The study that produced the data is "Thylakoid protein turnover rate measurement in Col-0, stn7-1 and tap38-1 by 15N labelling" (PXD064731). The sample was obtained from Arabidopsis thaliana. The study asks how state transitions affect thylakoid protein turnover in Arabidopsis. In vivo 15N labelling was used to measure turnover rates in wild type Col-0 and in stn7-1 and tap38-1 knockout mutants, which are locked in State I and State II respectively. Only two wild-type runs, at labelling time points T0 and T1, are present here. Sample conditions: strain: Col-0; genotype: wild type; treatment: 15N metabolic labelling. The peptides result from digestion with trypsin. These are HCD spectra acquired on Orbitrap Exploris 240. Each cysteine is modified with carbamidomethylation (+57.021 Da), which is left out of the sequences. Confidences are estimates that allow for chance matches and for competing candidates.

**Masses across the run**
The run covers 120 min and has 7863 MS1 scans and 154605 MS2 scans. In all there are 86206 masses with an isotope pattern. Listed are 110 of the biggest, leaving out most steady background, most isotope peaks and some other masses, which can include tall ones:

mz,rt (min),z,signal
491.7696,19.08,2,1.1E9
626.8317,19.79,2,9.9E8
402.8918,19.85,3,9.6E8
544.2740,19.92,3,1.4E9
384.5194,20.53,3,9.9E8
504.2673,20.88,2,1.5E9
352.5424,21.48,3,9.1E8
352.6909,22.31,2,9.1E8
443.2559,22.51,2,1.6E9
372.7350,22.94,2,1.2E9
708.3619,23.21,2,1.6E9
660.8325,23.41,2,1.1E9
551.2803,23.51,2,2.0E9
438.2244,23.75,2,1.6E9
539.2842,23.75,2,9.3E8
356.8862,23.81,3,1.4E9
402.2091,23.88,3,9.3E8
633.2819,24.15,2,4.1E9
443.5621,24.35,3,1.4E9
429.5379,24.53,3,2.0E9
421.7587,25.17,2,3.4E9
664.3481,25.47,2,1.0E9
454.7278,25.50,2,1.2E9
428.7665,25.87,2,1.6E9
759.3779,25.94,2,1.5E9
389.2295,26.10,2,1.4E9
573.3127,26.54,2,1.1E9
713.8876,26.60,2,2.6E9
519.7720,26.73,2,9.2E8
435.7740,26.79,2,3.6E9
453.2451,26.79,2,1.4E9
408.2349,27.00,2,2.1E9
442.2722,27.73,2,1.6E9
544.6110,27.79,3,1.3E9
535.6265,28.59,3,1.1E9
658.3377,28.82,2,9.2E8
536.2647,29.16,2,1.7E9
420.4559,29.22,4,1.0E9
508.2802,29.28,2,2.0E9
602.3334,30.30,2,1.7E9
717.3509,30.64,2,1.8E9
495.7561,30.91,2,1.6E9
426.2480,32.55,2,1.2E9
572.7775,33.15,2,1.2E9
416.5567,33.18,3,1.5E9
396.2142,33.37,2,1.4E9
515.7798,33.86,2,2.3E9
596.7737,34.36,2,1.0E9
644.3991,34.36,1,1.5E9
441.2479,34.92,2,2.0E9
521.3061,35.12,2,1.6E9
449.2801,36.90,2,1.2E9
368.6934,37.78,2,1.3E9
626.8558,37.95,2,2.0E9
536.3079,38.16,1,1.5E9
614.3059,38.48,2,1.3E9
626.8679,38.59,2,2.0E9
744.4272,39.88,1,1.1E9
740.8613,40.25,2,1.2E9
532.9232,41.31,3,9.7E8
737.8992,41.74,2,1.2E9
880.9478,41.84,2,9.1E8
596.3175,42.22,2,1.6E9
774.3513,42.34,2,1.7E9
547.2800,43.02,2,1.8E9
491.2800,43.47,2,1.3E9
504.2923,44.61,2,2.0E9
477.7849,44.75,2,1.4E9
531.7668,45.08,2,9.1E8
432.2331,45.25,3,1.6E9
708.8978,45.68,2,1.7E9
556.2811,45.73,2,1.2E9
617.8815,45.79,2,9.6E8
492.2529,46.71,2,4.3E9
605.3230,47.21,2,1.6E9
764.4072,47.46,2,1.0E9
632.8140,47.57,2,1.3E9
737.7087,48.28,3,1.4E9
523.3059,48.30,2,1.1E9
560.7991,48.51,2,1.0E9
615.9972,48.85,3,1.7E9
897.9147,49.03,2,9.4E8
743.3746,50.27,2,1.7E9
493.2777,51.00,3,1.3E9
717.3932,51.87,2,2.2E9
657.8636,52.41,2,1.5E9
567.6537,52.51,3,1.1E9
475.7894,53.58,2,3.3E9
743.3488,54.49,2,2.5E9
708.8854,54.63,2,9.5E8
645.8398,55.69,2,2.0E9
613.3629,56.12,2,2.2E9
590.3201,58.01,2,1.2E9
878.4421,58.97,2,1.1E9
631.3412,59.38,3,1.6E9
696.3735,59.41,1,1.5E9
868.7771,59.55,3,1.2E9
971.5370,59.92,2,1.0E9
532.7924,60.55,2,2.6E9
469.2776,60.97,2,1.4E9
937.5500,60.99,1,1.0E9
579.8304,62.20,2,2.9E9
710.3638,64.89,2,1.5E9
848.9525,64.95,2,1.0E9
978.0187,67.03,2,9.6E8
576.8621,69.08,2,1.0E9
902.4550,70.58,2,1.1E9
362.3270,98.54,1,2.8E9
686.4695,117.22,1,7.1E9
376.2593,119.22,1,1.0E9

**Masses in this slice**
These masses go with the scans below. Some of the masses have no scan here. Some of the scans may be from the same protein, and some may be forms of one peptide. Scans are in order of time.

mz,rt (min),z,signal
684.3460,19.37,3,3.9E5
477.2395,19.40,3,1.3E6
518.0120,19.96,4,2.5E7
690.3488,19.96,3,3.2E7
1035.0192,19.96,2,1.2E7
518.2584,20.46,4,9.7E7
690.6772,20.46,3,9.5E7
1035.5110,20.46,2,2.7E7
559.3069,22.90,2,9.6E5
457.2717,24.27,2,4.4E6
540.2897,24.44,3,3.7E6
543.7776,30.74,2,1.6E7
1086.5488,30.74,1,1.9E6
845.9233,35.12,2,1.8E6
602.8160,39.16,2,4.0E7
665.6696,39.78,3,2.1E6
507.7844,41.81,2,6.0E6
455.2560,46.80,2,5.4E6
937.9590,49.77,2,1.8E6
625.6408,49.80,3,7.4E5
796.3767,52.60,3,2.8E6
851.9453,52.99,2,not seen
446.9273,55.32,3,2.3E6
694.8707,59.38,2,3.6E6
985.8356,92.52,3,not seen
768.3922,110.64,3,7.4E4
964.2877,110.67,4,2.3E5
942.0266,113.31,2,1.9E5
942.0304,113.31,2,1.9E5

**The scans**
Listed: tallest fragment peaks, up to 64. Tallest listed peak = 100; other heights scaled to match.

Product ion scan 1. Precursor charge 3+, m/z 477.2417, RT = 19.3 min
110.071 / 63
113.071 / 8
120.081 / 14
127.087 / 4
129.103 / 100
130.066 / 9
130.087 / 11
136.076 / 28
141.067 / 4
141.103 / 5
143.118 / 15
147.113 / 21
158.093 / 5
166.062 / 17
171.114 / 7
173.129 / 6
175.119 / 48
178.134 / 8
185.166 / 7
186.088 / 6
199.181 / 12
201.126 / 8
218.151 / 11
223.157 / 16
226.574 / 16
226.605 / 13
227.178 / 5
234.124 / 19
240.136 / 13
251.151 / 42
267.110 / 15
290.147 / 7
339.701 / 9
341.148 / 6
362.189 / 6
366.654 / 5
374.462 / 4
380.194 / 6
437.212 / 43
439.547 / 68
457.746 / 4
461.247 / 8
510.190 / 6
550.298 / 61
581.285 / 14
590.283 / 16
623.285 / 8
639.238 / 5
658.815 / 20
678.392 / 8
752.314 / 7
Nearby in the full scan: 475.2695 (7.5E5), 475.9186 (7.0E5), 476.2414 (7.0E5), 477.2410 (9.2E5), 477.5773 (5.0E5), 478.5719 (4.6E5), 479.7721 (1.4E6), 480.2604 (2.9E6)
Fragment matches:
175.119	y_1
290.147	y_2
437.212	y_3
550.298	y_4
678.392	y_5
339.701	y_5 2+
461.247	y_7 2+
590.283	y_9 2+
658.815	y_10 2+
439.547	y_10 3+
251.151	b_2
380.194	b_3
623.285	b_5
752.314	b_6
158.093	y_1-NH3
581.285	y_9-H2O 2+
362.189	b_3-H2O
223.157	a_2
267.110	int(HE)
110.071	imm. H
120.081	imm. F
Suggested sequence: LHEENEKLFDR
Confidence in the match: confident, 99%
Source protein: Kinesin-like protein KIN-14A (KIN14A, Q9LX99) (or a close relative)

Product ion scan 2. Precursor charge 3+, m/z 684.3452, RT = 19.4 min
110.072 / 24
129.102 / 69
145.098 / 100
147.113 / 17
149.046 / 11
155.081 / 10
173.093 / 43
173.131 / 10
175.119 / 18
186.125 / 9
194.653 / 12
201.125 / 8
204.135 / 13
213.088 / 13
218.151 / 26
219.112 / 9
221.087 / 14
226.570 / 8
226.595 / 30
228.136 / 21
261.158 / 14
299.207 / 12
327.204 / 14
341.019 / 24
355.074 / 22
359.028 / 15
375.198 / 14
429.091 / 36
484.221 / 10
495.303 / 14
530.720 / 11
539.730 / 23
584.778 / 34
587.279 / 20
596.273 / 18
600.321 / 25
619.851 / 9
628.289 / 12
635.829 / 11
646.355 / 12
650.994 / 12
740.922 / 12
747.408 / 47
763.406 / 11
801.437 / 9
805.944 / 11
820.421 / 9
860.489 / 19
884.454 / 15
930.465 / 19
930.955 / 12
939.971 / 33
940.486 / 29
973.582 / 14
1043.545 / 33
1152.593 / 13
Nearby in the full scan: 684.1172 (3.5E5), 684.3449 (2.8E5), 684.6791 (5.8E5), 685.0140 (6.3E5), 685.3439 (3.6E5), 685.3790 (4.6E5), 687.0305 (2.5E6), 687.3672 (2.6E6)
Fragment matches:
147.113	y_1
204.135	y_2
261.158	y_3
375.198	y_4
646.355	y_7
747.408	y_8
860.489	y_9
973.582	y_10
619.851	y_12 2+
740.922	y_15 2+
939.971	y_19 2+
173.093	b_2
539.730	b_11 2+
596.273	b_12 2+
129.102	y_1-H2O
186.125	y_2-H2O
930.955	y_19-H2O 2+
155.081	b_2-H2O
530.720	b_11-H2O 2+
587.279	b_12-H2O 2+
145.098	a_2
173.131	int(TV-CO)
201.125	int(TV)
110.072	imm. H
Suggested sequence: TAD(-h2o)GDEGGKHQLITATVNGGK
Confidence in the match: tentative, 40%
Other contenders: TADGD(-h2o)EGGKHQLITATVNGGK, tentative, 40%; TADGDE(-h2o)GGKHQLITATVNGGK, doubtful, 10%
The peaks do not settle the modification site.
Source protein: Oxygen-evolving enhancer protein 2-1, chloroplastic (PSBP1, Q42029) (or a close relative)

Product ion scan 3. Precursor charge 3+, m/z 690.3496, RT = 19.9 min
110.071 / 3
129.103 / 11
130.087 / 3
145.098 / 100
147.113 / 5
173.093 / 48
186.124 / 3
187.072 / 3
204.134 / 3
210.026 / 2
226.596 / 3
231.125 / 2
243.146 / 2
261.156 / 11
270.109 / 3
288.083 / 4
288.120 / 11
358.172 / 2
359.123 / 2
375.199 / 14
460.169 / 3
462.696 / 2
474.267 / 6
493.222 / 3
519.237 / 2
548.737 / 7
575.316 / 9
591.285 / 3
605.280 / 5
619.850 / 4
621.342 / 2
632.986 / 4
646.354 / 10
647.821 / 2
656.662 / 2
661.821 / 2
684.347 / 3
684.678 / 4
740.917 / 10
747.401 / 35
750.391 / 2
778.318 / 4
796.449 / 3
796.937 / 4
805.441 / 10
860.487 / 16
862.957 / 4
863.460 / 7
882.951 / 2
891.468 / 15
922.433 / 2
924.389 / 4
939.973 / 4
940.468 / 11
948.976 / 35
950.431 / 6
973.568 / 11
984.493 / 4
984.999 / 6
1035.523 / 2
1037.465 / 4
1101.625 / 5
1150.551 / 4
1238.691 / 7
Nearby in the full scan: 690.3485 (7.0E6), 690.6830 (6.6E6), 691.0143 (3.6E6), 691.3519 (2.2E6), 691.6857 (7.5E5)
Fragment matches:
147.113	y_1
204.134	y_2
261.156	y_3
375.199	y_4
474.267	y_5
575.316	y_6
646.354	y_7
747.401	y_8
860.487	y_9
973.568	y_10
1101.625	y_11
1238.691	y_12
619.850	y_12 2+
740.917	y_15 2+
805.441	y_16 2+
862.957	y_17 2+
891.468	y_18 2+
948.976	y_19 2+
632.986	y_19 3+
984.493	y_20 2+
656.662	y_20 3+
173.093	b_2
288.120	b_3
460.169	b_5
548.737	b_11 2+
605.280	b_12 2+
661.821	b_13 2+
129.103	y_1-H2O
130.087	y_1-NH3
186.124	y_2-H2O
243.146	y_3-H2O
358.172	y_4-NH3
882.951	y_18-NH3 2+
939.973	y_19-H2O 2+
940.468	y_19-NH3 2+
270.109	b_3-H2O
145.098	a_2
684.347	prec-H2O 3+
684.678	prec-NH3 3+
187.072	int(AD)
288.083	int(DGD)
359.123	int(ADGD)
110.071	imm. H
863.460	y_17 2+ M+1
984.999	y_20 2+ M+1
Suggested sequence: TADGDEGGKHQLITATVNGGK
Confidence in the match: confident, 99%
Source protein: Oxygen-evolving enhancer protein 2-1, chloroplastic (PSBP1, Q42029) (or a close relative)

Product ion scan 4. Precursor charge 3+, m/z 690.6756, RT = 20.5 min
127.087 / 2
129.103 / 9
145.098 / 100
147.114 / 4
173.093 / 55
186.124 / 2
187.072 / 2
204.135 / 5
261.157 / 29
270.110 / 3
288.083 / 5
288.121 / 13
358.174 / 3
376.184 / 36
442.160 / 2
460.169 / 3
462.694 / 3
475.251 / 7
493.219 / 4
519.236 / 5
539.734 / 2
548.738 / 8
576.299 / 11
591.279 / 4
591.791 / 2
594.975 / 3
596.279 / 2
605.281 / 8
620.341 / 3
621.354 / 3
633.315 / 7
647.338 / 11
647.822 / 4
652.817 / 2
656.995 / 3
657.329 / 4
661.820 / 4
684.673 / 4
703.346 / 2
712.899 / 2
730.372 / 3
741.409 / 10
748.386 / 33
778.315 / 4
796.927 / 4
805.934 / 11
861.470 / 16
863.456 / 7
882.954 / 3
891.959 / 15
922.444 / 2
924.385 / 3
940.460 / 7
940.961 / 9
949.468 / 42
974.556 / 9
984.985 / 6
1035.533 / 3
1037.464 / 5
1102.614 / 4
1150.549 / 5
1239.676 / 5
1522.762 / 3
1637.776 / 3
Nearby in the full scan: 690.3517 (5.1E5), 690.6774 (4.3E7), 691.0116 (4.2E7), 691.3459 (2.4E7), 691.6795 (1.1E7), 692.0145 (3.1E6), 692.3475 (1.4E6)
Compared with scan 3, this peptide measures about 0.98 Da heavier. The peaks in common include scan 3's b_3, b_5, b_11 2+, b_12 2+, b_13 2+, y_1, y_2 and y_3. Moved by the same mass: that scan's y_4 to 376.184, y_5 to 475.251, y_6 to 576.299, y_7 to 647.338, y_8 to 748.386.
Fragment matches:
147.114	y_1
204.135	y_2
261.157	y_3
376.184	y_4
475.251	y_5
576.299	y_6
647.338	y_7
748.386	y_8
861.470	y_9
974.556	y_10
1102.614	y_11
1239.676	y_12
620.341	y_12 2+
712.899	y_14 2+
741.409	y_15 2+
805.934	y_16 2+
891.959	y_18 2+
594.975	y_18 3+
949.468	y_19 2+
633.315	y_19 3+
984.985	y_20 2+
656.995	y_20 3+
173.093	b_2
288.121	b_3
460.169	b_5
548.738	b_11 2+
605.281	b_12 2+
661.820	b_13 2+
129.103	y_1-H2O
186.124	y_2-H2O
358.174	y_4-H2O
730.372	y_8-H2O
796.927	y_16-H2O 2+
882.954	y_18-H2O 2+
940.460	y_19-H2O 2+
940.961	y_19-NH3 2+
270.110	b_3-H2O
442.160	b_5-H2O
539.734	b_11-H2O 2+
596.279	b_12-H2O 2+
652.817	b_13-H2O 2+
703.346	b_14-H2O 2+
145.098	a_2
684.673	prec-H2O 3+
187.072	int(AD)
288.083	int(DGD)
657.329	y_20 3+ M+1
Suggested sequence: TADGDEGGKHQLITATVN(deam)GGK
Confidence in the match: confident, 99%
Source protein: Oxygen-evolving enhancer protein 2-1, chloroplastic (PSBP1, Q42029) (or a close relative)

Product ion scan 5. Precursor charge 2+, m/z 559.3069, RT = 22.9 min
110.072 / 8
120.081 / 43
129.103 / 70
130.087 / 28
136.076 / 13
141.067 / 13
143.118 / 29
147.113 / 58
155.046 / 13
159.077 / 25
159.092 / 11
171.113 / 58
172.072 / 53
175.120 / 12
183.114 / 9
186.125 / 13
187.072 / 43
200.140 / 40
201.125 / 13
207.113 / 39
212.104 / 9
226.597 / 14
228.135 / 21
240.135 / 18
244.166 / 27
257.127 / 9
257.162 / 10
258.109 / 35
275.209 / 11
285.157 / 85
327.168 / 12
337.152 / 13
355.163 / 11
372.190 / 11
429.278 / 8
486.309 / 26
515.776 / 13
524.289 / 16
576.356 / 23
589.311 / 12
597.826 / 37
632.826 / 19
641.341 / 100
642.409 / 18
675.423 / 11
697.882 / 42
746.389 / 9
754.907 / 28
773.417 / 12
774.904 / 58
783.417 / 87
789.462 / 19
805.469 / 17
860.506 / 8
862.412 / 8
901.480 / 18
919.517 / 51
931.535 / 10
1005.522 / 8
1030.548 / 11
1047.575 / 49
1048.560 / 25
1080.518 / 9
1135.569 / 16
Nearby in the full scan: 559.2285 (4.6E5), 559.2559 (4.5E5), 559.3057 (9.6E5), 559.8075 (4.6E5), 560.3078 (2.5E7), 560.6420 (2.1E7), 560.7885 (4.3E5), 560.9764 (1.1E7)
Fragment matches:
147.113	y_1
244.166	y_2
429.278	y_4
576.356	y_5
675.423	y_6
789.462	y_7
860.506	y_8
931.535	y_9
187.072	b_2
258.109	b_3
129.103	y_1-H2O
130.087	y_1-NH3
159.077	a_2
257.127	int(AAN)
285.157	int(ANV)
120.081	imm. F
Suggested sequence: GEAANVFGKPK
Confidence in the match: confident, 99%
Source protein: Oxygen-evolving enhancer protein 2-1, chloroplastic (PSBP1, Q42029)

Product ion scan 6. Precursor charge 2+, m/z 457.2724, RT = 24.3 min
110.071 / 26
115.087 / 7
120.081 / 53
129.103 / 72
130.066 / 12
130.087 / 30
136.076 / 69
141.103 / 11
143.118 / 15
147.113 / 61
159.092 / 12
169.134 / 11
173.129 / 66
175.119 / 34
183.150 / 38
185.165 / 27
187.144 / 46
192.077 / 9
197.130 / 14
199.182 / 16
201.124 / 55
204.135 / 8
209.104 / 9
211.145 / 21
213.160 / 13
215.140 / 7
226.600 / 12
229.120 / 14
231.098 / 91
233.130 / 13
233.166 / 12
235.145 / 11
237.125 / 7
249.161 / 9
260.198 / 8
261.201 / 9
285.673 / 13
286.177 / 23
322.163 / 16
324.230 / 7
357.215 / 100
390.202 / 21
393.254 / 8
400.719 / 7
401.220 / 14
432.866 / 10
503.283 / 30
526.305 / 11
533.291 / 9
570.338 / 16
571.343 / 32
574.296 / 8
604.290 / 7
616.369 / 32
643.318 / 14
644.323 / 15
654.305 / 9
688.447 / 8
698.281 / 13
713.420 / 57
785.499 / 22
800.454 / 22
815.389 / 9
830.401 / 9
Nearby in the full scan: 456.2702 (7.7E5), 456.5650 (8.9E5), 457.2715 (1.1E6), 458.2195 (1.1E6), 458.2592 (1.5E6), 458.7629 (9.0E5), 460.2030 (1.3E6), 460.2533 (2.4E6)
Fragment matches:
147.113	y_1
390.202	y_3
503.283	y_4
616.369	y_5
713.420	y_6
357.215	y_6 2+
800.454	y_7
201.124	b_2
129.103	y_1-H2O
130.087	y_1-NH3
393.254	b_4-H2O
173.129	a_2
324.230	int(PLI)
Suggested sequence: ISPLINEK
Confidence in the match: confident, 99%
Source protein: Kinesin-like protein KIN-14A (KIN14A, Q9LX99) (or a close relative)

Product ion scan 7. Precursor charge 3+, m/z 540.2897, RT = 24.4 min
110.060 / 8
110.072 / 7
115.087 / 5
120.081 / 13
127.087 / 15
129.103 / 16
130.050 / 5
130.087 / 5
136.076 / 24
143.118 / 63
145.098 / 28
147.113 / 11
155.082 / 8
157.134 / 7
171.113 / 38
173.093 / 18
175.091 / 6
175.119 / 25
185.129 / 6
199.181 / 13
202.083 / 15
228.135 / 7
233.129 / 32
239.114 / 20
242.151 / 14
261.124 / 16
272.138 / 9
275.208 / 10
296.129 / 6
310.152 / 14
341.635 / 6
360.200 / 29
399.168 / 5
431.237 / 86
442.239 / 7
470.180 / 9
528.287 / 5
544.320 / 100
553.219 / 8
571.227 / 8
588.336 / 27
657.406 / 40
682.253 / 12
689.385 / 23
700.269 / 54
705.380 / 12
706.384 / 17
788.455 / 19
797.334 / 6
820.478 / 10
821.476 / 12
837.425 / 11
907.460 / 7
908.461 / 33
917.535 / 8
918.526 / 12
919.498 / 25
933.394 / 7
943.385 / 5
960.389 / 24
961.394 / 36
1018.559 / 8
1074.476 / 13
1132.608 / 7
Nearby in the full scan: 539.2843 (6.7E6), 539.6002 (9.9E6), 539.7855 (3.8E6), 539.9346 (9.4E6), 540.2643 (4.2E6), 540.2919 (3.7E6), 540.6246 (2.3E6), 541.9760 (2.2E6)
Fragment matches:
147.113	y_1
275.208	y_2
588.336	y_5
689.385	y_6
788.455	y_7
919.498	y_8
1018.559	y_9
1132.608	y_10
173.093	b_2
129.103	y_1-H2O
130.087	y_1-NH3
155.082	b_2-H2O
145.098	a_2
Suggested sequence: ATSNLNVMVTPTDKK
Confidence in the match: confident, 99%
Source protein: Oxygen-evolving enhancer protein 2-1, chloroplastic (PSBP1, Q42029)

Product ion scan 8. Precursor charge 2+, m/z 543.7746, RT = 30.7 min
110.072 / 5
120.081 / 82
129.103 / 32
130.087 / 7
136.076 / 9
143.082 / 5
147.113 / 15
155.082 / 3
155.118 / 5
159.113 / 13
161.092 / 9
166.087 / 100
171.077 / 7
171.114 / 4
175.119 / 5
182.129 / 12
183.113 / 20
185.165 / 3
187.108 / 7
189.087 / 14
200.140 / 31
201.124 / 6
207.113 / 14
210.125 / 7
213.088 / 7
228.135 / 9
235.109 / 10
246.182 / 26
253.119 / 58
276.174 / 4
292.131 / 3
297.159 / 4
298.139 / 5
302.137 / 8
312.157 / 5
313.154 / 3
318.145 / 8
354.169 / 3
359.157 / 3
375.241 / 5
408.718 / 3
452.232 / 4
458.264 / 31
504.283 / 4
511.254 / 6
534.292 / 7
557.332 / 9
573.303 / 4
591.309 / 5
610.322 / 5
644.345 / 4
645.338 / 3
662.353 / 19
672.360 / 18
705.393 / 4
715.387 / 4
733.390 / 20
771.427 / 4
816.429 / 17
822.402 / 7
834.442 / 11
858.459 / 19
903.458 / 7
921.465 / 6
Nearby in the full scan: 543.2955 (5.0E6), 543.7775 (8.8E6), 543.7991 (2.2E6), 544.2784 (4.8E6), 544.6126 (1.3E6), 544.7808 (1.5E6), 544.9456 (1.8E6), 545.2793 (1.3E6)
Fragment matches:
166.087	y_1
253.119	y_2
354.169	y_3
276.174	b_2
375.241	b_3
504.283	b_4
591.309	b_5
662.353	b_6
733.390	b_7
834.442	b_8
921.465	b_9
235.109	y_2-H2O
573.303	b_5-H2O
644.345	b_6-H2O
715.387	b_7-H2O
816.429	b_8-H2O
408.718	b_8-H2O 2+
903.458	b_9-H2O
452.232	b_9-H2O 2+
705.393	a_7
143.082	int(AA)
161.092	int(TS-CO)
171.077	int(TS-H2O)
189.087	int(TS)
359.157	int(ESAA)
120.081	imm. F
Suggested sequence: KFVESAATSF
Confidence in the match: confident, 99%
Source protein: Oxygen-evolving enhancer protein 2-1, chloroplastic (PSBP1, Q42029)

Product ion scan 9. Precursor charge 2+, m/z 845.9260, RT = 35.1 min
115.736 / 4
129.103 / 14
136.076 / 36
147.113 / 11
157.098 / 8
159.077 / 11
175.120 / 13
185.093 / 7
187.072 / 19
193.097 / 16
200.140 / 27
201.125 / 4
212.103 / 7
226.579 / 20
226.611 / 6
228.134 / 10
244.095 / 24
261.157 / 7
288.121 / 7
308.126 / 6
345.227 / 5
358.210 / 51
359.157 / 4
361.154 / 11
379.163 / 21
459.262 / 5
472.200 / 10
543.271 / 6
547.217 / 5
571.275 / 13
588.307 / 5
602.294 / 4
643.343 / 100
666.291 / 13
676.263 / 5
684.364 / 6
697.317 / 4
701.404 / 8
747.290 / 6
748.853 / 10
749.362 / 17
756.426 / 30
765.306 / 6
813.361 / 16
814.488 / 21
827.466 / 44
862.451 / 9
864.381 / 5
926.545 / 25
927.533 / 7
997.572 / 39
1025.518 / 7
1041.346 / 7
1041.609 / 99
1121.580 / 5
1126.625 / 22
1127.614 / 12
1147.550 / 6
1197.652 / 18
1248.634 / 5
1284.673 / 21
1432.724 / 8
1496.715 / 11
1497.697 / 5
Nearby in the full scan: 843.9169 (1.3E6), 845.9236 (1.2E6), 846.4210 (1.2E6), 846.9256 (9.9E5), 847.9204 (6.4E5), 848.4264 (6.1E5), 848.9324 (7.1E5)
Fragment matches:
147.113	y_1
261.157	y_2
358.210	y_3
459.262	y_4
643.343	y_6
756.426	y_7
827.466	y_8
926.545	y_9
997.572	y_10
1126.625	y_11
1197.652	y_12
1284.673	y_13
187.072	b_2
244.095	b_3
765.306	b_8
864.381	b_9
129.103	y_1-H2O
547.217	b_6-H2O
676.263	b_7-H2O
747.290	b_8-H2O
159.077	a_2
157.098	int(PS-CO)
185.093	int(PS)
212.103	int(PN)
288.121	int(SAE)
308.126	int(GYS)
359.157	int(SAEA)
379.163	int(GYSA)
136.076	imm. Y
Suggested sequence: GEGYSAEAVALPSTPNK
Confidence in the match: confident, 99%
Source protein: Kinesin-like protein KIN-14A (KIN14A, Q9LX99)

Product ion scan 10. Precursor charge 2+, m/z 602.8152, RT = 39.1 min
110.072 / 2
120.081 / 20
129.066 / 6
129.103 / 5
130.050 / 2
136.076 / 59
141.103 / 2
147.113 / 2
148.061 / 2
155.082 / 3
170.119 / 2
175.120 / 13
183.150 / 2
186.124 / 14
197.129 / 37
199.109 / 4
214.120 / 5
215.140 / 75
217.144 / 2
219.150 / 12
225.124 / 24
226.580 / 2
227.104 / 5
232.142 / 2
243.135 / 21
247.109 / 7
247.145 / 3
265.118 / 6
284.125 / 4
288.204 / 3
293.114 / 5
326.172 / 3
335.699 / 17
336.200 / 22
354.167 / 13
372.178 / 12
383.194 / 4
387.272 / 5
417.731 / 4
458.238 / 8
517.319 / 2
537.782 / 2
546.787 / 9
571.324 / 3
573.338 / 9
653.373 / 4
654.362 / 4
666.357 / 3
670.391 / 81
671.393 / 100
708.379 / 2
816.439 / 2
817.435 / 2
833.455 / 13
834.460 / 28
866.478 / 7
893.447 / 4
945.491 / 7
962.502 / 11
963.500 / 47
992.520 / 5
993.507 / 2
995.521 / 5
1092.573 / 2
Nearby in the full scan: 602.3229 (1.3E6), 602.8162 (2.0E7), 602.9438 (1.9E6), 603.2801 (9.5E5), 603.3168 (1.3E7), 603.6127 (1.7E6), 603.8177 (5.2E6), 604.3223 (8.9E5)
Fragment matches:
175.120	y_1
288.204	y_2
387.272	y_3
573.338	y_5
670.391	y_6
335.699	y_6 2+
833.455	y_7
962.502	y_8
243.135	b_2
372.178	b_3
225.124	b_2-H2O
354.167	b_3-H2O
215.140	a_2
155.082	int(PG)
265.118	int(EY-CO)
284.125	int(PGQ(deam))
293.114	int(EY)
383.194	int(PGQ(deam)V)
136.076	imm. Y
Suggested sequence: EIEYPGQ(deam)VLR
Confidence in the match: confident, 98%
Source protein: Oxygen-evolving enhancer protein 2-1, chloroplastic (PSBP1, Q42029)

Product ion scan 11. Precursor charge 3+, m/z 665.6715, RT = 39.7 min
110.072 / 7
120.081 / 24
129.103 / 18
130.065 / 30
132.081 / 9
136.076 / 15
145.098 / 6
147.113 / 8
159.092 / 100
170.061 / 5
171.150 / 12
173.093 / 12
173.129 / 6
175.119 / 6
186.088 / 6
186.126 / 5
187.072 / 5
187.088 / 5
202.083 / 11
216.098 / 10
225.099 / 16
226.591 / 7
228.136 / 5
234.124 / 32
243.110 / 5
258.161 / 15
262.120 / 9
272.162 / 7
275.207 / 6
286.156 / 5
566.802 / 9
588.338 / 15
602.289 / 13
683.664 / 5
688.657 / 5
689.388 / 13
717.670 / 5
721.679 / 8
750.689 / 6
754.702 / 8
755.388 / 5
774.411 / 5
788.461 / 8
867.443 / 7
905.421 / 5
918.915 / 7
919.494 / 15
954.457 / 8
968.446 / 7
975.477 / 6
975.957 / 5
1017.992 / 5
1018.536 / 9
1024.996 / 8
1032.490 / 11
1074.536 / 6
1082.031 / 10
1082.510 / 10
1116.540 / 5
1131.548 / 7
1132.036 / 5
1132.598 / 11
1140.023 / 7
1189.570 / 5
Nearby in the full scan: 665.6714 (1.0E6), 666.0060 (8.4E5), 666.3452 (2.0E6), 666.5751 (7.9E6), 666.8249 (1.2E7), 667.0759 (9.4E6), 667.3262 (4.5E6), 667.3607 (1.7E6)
Compared with scan 7, this peptide measures about 376.15 Da heavier. Recurring here: that scan's y_1, y_2, y_5, y_6, y_7, y_8 and y_10.
Fragment matches:
147.113	y_1
275.207	y_2
588.338	y_5
689.388	y_6
788.461	y_7
919.494	y_8
1132.598	y_10
566.802	y_10 2+
774.411	y_14 2+
867.443	y_16 2+
262.120	b_2
129.103	y_1-H2O
286.156	y_5-NH3 2+
234.124	a_2
120.081	imm. F
Suggested sequence: NFDATSNLNVMVTPTDKK
Confidence in the match: confident, 99%
Source protein: Oxygen-evolving enhancer protein 2-1, chloroplastic (PSBP1, Q42029)

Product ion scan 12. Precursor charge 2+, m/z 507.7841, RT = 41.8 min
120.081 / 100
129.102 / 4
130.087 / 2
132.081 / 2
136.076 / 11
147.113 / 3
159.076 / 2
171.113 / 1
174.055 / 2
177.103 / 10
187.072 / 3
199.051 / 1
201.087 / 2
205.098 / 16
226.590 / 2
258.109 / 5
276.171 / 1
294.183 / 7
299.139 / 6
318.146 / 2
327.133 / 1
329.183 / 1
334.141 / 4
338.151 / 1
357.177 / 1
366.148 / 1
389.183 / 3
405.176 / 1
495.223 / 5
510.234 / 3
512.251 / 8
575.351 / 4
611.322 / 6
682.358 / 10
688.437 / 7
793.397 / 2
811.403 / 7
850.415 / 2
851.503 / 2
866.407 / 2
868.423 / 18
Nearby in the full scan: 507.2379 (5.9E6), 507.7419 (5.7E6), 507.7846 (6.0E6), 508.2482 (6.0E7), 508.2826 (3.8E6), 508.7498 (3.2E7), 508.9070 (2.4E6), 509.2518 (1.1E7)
Fragment matches:
276.171	y_2
575.351	y_5
688.437	y_6
851.503	y_7
327.133	b_2
299.139	a_2
136.076	imm. Y
Suggested sequence: YYLSVLTR
Confidence in the match: leaning, 70%
Source protein: Oxygen-evolving enhancer protein 2-1, chloroplastic (PSBP1, Q42029) (or a close relative), if the peptide is right

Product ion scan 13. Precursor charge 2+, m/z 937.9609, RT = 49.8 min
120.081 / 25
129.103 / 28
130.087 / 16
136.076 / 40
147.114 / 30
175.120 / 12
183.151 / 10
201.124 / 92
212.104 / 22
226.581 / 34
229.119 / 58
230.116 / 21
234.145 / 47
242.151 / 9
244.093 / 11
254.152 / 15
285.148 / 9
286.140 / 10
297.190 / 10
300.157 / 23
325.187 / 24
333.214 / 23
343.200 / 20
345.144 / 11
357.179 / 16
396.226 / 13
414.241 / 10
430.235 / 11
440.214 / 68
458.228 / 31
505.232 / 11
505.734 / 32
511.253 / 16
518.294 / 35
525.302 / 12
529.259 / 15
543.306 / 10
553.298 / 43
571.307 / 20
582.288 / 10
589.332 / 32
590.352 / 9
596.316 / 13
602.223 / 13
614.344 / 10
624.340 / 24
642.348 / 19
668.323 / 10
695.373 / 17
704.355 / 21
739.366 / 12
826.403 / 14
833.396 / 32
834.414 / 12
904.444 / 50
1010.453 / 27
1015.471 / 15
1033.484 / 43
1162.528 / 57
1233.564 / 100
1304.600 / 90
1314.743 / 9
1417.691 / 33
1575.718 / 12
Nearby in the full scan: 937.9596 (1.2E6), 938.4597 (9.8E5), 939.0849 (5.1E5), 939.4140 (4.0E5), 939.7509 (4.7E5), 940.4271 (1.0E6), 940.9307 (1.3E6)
Fragment matches:
147.114	y_1
234.145	y_2
333.214	y_3
518.294	y_5
589.332	y_6
704.355	y_7
833.396	y_8
904.444	y_9
1033.484	y_10
1162.528	y_11
1233.564	y_12
1304.600	y_13
1417.691	y_14
229.119	b_2
300.157	b_3
357.179	b_4
458.228	b_5
571.307	b_6
642.348	b_7
129.103	y_1-H2O
130.087	y_1-NH3
1015.471	y_10-H2O
440.214	b_5-H2O
553.298	b_6-H2O
624.340	b_7-H2O
695.373	b_8-H2O
201.124	a_2
212.104	int(AGT-H2O)
230.116	int(AGT)
242.151	int(IAG)
244.093	int(DAG)
343.200	int(IAGT)
Suggested sequence: DIAGTLAAEEAEDAGQVSK
Confidence in the match: confident, 99%
Source protein: Kinesin-like protein KIN-14A (KIN14A, Q9LX99)

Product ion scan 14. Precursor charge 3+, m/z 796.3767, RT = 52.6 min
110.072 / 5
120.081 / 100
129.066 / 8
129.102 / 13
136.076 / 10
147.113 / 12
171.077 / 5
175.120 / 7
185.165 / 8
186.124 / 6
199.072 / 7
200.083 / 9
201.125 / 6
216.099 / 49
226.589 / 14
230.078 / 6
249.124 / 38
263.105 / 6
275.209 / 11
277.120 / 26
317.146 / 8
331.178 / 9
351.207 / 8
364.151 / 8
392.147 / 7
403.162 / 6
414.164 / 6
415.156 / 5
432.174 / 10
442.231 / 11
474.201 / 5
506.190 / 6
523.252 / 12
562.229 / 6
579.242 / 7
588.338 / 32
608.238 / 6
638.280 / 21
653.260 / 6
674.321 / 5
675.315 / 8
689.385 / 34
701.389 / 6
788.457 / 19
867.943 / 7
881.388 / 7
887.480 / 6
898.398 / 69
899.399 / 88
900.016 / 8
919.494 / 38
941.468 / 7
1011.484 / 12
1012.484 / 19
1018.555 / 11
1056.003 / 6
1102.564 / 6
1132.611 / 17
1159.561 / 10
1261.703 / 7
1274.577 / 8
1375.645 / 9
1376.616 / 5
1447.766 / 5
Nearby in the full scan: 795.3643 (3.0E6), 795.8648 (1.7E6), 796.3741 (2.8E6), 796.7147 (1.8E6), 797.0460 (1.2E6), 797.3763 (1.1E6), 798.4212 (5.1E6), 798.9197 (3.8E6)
Relative to scan 11, the neutral mass is about 392.12 Da heavier. Shared peaks include scan 11's y_1, y_2, y_5, y_6, y_7, y_8 and y_10.
Fragment matches:
147.113	y_1
275.209	y_2
588.338	y_5
689.385	y_6
788.457	y_7
919.494	y_8
1018.555	y_9
1132.611	y_10
1447.766	y_13
867.943	y_16 2+
941.468	y_17 2+
1056.003	y_19 2+
277.120	b_2
392.147	b_3
506.190	b_4
653.260	b_5
129.102	y_1-H2O
249.124	a_2
364.151	a_3
201.125	int(VT)
230.078	int(DN)
263.105	int(FD)
442.231	int(N(deam)LNV)
120.081	imm. F
Suggested sequence: FEDNFDATSN(deam)LNVMVTPTDKK
Confidence in the match: fairly confident, 90%
Source protein: Oxygen-evolving enhancer protein 2-1, chloroplastic (PSBP1, Q42029)

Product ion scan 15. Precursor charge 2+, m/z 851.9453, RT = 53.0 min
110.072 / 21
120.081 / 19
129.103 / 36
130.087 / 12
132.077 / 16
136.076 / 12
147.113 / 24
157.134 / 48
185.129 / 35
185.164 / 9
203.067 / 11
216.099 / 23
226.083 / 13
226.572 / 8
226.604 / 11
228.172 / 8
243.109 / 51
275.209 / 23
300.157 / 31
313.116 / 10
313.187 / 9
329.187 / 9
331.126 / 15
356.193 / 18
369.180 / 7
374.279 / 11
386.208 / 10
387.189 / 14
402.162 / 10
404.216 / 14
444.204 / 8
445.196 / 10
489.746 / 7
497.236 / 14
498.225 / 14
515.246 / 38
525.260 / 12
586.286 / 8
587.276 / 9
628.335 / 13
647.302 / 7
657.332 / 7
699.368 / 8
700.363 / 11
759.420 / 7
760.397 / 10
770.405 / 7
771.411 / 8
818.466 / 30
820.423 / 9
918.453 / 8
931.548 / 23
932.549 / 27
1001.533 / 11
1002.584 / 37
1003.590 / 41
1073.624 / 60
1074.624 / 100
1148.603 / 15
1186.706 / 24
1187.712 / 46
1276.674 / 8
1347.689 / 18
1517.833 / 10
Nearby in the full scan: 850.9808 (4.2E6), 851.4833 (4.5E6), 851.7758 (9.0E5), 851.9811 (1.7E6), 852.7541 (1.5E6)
Fragment matches:
147.113	y_1
404.216	y_3
647.302	y_5
760.397	y_6
1001.533	y_8
1148.603	y_9
1276.674	y_10
1347.689	y_11
243.109	b_2
356.193	b_3
129.103	y_1-H2O
130.087	y_1-NH3
386.208	y_3-H2O
387.189	y_3-NH3
515.246	y_4-NH3
226.083	b_2-NH3
313.187	int(QIA)
120.081	imm. F
Suggested sequence: NQIAQFLQLDQEQK
Confidence in the match: confident, 99%
Source protein: Kinesin-like protein KIN-14A (KIN14A, Q9LX99)

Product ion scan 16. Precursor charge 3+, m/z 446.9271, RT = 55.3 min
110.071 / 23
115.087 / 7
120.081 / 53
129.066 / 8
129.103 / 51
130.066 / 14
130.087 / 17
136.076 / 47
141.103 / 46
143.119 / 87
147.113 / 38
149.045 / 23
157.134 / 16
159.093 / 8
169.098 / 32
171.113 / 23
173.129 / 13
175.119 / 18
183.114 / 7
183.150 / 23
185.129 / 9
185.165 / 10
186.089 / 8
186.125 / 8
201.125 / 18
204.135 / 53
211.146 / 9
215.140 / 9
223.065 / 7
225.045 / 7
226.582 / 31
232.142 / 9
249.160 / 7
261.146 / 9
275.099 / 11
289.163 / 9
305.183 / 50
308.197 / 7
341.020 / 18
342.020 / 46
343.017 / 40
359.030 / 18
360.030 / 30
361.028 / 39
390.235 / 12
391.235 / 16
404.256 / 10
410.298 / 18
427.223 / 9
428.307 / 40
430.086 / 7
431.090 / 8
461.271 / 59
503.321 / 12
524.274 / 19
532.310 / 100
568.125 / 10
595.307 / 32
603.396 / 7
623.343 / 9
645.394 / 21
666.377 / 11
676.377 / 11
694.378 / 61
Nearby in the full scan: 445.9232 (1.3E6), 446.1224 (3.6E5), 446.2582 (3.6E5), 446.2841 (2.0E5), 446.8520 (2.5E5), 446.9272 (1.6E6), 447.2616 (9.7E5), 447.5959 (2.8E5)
Fragment matches:
147.113	y_1
204.135	y_2
305.183	y_3
404.256	y_4
461.271	y_5
532.310	y_6
645.394	y_7
169.098	b_2
595.307	b_6
694.378	b_7
129.103	y_1-H2O
130.087	y_1-NH3
186.125	y_2-H2O
141.103	a_2
308.197	int(PPL)
427.223	int(PLTD)
524.274	int(PPLTD)
623.343	int(PPLTDV)
Suggested sequence: APPLTDVIAGVTGK
Confidence in the match: confident, 99%
Source protein: Fiber protein Fb11 (AN1_LOCUS11182, A0A654F3S4)

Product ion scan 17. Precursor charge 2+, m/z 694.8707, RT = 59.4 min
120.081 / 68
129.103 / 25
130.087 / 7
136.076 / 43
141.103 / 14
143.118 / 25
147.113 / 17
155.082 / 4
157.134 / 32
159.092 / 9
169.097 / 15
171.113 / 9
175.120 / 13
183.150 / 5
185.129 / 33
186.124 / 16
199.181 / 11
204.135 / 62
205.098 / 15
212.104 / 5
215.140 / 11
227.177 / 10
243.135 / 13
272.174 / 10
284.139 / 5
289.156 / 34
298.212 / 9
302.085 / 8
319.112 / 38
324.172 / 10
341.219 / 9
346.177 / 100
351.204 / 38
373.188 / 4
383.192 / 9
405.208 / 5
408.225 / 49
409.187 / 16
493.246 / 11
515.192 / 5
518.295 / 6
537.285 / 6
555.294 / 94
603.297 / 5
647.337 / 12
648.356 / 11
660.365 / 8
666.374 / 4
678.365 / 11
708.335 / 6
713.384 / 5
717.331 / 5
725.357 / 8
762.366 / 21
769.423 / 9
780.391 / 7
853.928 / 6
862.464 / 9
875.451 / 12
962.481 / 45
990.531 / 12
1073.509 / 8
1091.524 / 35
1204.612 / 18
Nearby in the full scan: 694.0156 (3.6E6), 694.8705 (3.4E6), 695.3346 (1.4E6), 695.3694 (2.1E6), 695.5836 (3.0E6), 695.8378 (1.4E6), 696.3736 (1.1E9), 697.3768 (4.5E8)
Fragment matches:
175.120	y_1
405.208	y_3
518.295	y_4
647.337	y_5
762.366	y_6
875.451	y_7
962.481	y_8
1091.524	y_9
1204.612	y_10
185.129	b_2
298.212	b_3
1073.509	y_9-H2O
157.134	a_2
Suggested sequence: ALLESLDELTER
Confidence in the match: confident, 99%
Source protein: Kinesin-like protein KIN-14A (KIN14A, Q9LX99)

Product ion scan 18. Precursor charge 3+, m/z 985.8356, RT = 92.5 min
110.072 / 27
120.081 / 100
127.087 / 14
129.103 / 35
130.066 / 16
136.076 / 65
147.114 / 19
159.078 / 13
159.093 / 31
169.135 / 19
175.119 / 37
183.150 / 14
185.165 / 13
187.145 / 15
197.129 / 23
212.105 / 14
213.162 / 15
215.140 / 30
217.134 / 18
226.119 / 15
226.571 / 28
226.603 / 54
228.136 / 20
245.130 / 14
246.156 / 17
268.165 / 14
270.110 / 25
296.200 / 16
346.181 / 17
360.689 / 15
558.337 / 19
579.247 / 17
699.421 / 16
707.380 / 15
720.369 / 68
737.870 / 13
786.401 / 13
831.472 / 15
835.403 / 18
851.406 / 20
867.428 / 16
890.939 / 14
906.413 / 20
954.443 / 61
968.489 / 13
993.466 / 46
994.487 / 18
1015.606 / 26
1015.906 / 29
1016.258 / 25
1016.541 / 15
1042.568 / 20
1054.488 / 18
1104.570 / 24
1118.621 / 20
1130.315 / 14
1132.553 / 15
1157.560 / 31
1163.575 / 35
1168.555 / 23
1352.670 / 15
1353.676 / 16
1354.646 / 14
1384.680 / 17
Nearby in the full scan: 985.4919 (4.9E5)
Fragment matches:
175.119	y_1
246.156	y_2
707.380	y_6
867.428	y_7
954.443	y_8
1168.555	y_10
1384.680	y_12
215.140	b_2
346.181	b_3
558.337	b_5
197.129	b_2-H2O
187.145	a_2
136.076	imm. Y
Suggested sequence: TLMIVNICPSVQTLSETISCLNYAAR picked at isotope +1
Confidence in the match: leaning, 80%
Other contenders: TLMIVN(deam)ICPSVQTLSETISCLNYAAR, doubtful, 5%
The 1 Da shift has two readings: isotope or deamidation.
Source protein: Kinesin-like protein KIN-14A (KIN14A, Q9LX99)

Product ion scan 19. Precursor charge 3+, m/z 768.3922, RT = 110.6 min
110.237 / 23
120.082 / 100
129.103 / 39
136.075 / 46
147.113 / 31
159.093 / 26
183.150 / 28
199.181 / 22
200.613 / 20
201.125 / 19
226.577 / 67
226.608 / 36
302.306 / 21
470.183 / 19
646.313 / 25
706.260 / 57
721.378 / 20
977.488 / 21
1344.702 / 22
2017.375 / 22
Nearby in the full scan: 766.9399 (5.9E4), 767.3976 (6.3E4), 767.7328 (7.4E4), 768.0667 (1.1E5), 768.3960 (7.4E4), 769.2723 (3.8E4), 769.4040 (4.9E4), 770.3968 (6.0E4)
Fragment matches: none
Suggested sequence: no peptide assigned

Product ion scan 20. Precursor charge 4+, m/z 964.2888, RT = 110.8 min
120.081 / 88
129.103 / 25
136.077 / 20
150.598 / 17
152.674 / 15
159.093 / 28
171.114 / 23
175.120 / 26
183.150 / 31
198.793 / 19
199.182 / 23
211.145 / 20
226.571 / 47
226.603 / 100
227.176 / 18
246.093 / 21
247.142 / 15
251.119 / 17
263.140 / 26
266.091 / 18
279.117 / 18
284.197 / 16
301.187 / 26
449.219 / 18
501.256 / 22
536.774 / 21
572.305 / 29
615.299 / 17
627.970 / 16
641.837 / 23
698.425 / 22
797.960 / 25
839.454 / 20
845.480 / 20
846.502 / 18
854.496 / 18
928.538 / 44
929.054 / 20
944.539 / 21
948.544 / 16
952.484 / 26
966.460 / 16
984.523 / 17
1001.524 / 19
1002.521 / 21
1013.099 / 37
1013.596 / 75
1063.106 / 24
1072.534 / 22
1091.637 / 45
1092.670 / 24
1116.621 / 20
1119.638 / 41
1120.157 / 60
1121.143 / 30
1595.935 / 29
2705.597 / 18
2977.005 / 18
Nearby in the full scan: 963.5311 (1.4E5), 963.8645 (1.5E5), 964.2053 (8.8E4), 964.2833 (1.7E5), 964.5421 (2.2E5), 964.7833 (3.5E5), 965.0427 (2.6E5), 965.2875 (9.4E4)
Fragment matches:
797.960	y_15 2+
854.496	y_16 2+
1013.099	y_19 2+
1119.638	y_22 2+
279.117	b_2
449.219	b_4
1001.524	b_9
1072.534	b_10
129.103	y_1-H2O
251.119	a_2
120.081	imm. F
1002.521	b_9 M+1
1013.596	y_19 2+ M+1
Suggested sequence: MFVAQEPVVAASCLIGGVGLFLPAVVRPILDSLEASK
Confidence in the match: tentative, 60%
Source protein: Fiber protein Fb11 (AN1_LOCUS11182, A0A654F3S4), if the peptide is right

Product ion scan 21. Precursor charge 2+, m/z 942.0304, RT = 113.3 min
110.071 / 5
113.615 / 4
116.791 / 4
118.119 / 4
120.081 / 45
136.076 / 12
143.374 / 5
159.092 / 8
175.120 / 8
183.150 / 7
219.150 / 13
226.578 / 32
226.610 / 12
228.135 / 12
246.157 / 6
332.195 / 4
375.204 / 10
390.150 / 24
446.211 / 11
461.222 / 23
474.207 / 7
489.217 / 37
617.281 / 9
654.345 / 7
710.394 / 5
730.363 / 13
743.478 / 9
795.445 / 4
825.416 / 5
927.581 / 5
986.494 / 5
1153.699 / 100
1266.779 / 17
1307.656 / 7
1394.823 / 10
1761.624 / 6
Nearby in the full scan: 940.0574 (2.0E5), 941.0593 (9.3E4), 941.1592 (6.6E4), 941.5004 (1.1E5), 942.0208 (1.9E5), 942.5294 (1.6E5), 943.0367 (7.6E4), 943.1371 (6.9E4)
Fragment matches:
175.120	y_1
246.157	y_2
743.478	y_7
1153.699	y_11
1266.779	y_12
1394.823	y_13
390.150	b_3
489.217	b_4
617.281	b_5
730.363	b_6
461.222	a_4
228.135	int(VQ)
375.204	int(FVQ)
120.081	imm. F
Suggested sequence: (pyro)-QMFVQLPEALSLLALAR
Confidence in the match: confident, 99%
Source protein: Kinesin-like protein KIN-14A (KIN14A, Q9LX99)

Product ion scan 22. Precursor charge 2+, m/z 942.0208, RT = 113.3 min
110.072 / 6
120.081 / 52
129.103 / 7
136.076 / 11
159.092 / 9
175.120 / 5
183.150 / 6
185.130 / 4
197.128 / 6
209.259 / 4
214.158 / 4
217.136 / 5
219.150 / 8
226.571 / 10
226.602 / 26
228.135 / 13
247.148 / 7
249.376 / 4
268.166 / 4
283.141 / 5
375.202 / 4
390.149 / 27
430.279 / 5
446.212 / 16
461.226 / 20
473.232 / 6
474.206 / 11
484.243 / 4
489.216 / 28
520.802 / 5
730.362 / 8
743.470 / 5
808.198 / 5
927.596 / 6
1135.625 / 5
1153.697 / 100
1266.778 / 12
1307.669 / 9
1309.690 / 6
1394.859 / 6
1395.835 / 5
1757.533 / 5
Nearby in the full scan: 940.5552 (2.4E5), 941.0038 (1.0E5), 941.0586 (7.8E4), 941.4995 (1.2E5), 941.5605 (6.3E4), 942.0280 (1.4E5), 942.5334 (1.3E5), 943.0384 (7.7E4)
Same precursor as scan 21 and at about the same time. Shared peaks include that scan's b_3, b_4, b_6, y_1, y_7, y_11 and y_12.
Fragment matches:
175.120	y_1
430.279	y_4
743.470	y_7
927.596	y_9
1153.697	y_11
1266.778	y_12
1394.859	y_13
390.149	b_3
489.216	b_4
730.362	b_6
461.226	a_4
185.130	int(AL)
228.135	int(VQ)
375.202	int(FVQ)
120.081	imm. F
Suggested sequence: (pyro)-QMFVQLPEALSLLALAR
Confidence in the match: fairly confident, 90%
Source protein: Kinesin-like protein KIN-14A (KIN14A, Q9LX99)

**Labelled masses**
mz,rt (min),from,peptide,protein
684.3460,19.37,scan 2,TAD(-h2o)GDEGGKHQLITATVNGGK (site uncertain),PSBP1 (or a close relative)
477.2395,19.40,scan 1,LHEENEKLFDR,KIN14A (or a close relative)
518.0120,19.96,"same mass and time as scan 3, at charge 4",TADGDEGGKHQLITATVNGGK,PSBP1 (or a close relative)
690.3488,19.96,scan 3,TADGDEGGKHQLITATVNGGK,PSBP1 (or a close relative)
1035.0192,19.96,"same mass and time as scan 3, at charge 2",TADGDEGGKHQLITATVNGGK,PSBP1 (or a close relative)
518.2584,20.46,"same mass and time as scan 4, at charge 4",TADGDEGGKHQLITATVN(deam)GGK,PSBP1 (or a close relative)
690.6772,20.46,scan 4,TADGDEGGKHQLITATVN(deam)GGK,PSBP1 (or a close relative)
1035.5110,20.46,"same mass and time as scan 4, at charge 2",TADGDEGGKHQLITATVN(deam)GGK,PSBP1 (or a close relative)
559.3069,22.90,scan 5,GEAANVFGKPK,PSBP1
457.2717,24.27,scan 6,ISPLINEK,KIN14A (or a close relative)
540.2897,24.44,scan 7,ATSNLNVMVTPTDKK,PSBP1
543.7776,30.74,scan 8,KFVESAATSF,PSBP1
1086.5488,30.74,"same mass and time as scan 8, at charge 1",KFVESAATSF,PSBP1
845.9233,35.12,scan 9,GEGYSAEAVALPSTPNK,KIN14A
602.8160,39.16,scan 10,EIEYPGQ(deam)VLR,PSBP1
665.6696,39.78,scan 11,NFDATSNLNVMVTPTDKK,PSBP1
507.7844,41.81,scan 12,YYLSVLTR (uncertain),"PSBP1 (or a close relative), if the peptide is right"
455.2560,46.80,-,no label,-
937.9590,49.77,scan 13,DIAGTLAAEEAEDAGQVSK,KIN14A
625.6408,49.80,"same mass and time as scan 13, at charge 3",DIAGTLAAEEAEDAGQVSK,KIN14A
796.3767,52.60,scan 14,FEDNFDATSN(deam)LNVMVTPTDKK,PSBP1
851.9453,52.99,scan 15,NQIAQFLQLDQEQK,KIN14A
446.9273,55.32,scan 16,APPLTDVIAGVTGK,Fiber protein Fb11 (A0A654F3S4)
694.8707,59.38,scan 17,ALLESLDELTER,KIN14A
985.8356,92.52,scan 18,TLMIVNICPSVQTLSETISCLNYAAR picked at isotope +1 (uncertain),KIN14A
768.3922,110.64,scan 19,no label,-
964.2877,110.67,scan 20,MFVAQEPVVAASCLIGGVGLFLPAVVRPILDSLEASK (uncertain),"Fiber protein Fb11 (A0A654F3S4), if the peptide is right"
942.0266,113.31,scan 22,(pyro)-QMFVQLPEALSLLALAR,KIN14A
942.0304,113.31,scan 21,(pyro)-QMFVQLPEALSLLALAR,KIN14A

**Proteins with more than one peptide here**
- Scans 1, 6, 9, 13, 15, 17, 18, 21 and 22: 8 peptides of Kinesin-like protein KIN-14A (KIN14A, Q9LX99). These scans cover residues 122-129, 427-452, 552-565, 644-654, 685-701, 999-1017, 1096-1107 and 1226-1242 of its 1273 residues. 2 of the peptides could also come from a close relative.
- Scans 2, 3, 4, 5, 7, 8, 10, 11 and 14: 7 peptides of Oxygen-evolving enhancer protein 2-1, chloroplastic (PSBP1, Q42029). These scans cover residues 80-90, 116-146, 212-232 and 251-260 of its 263 residues. 1 of the peptides could also come from a close relative. Scan 12 may belong here too.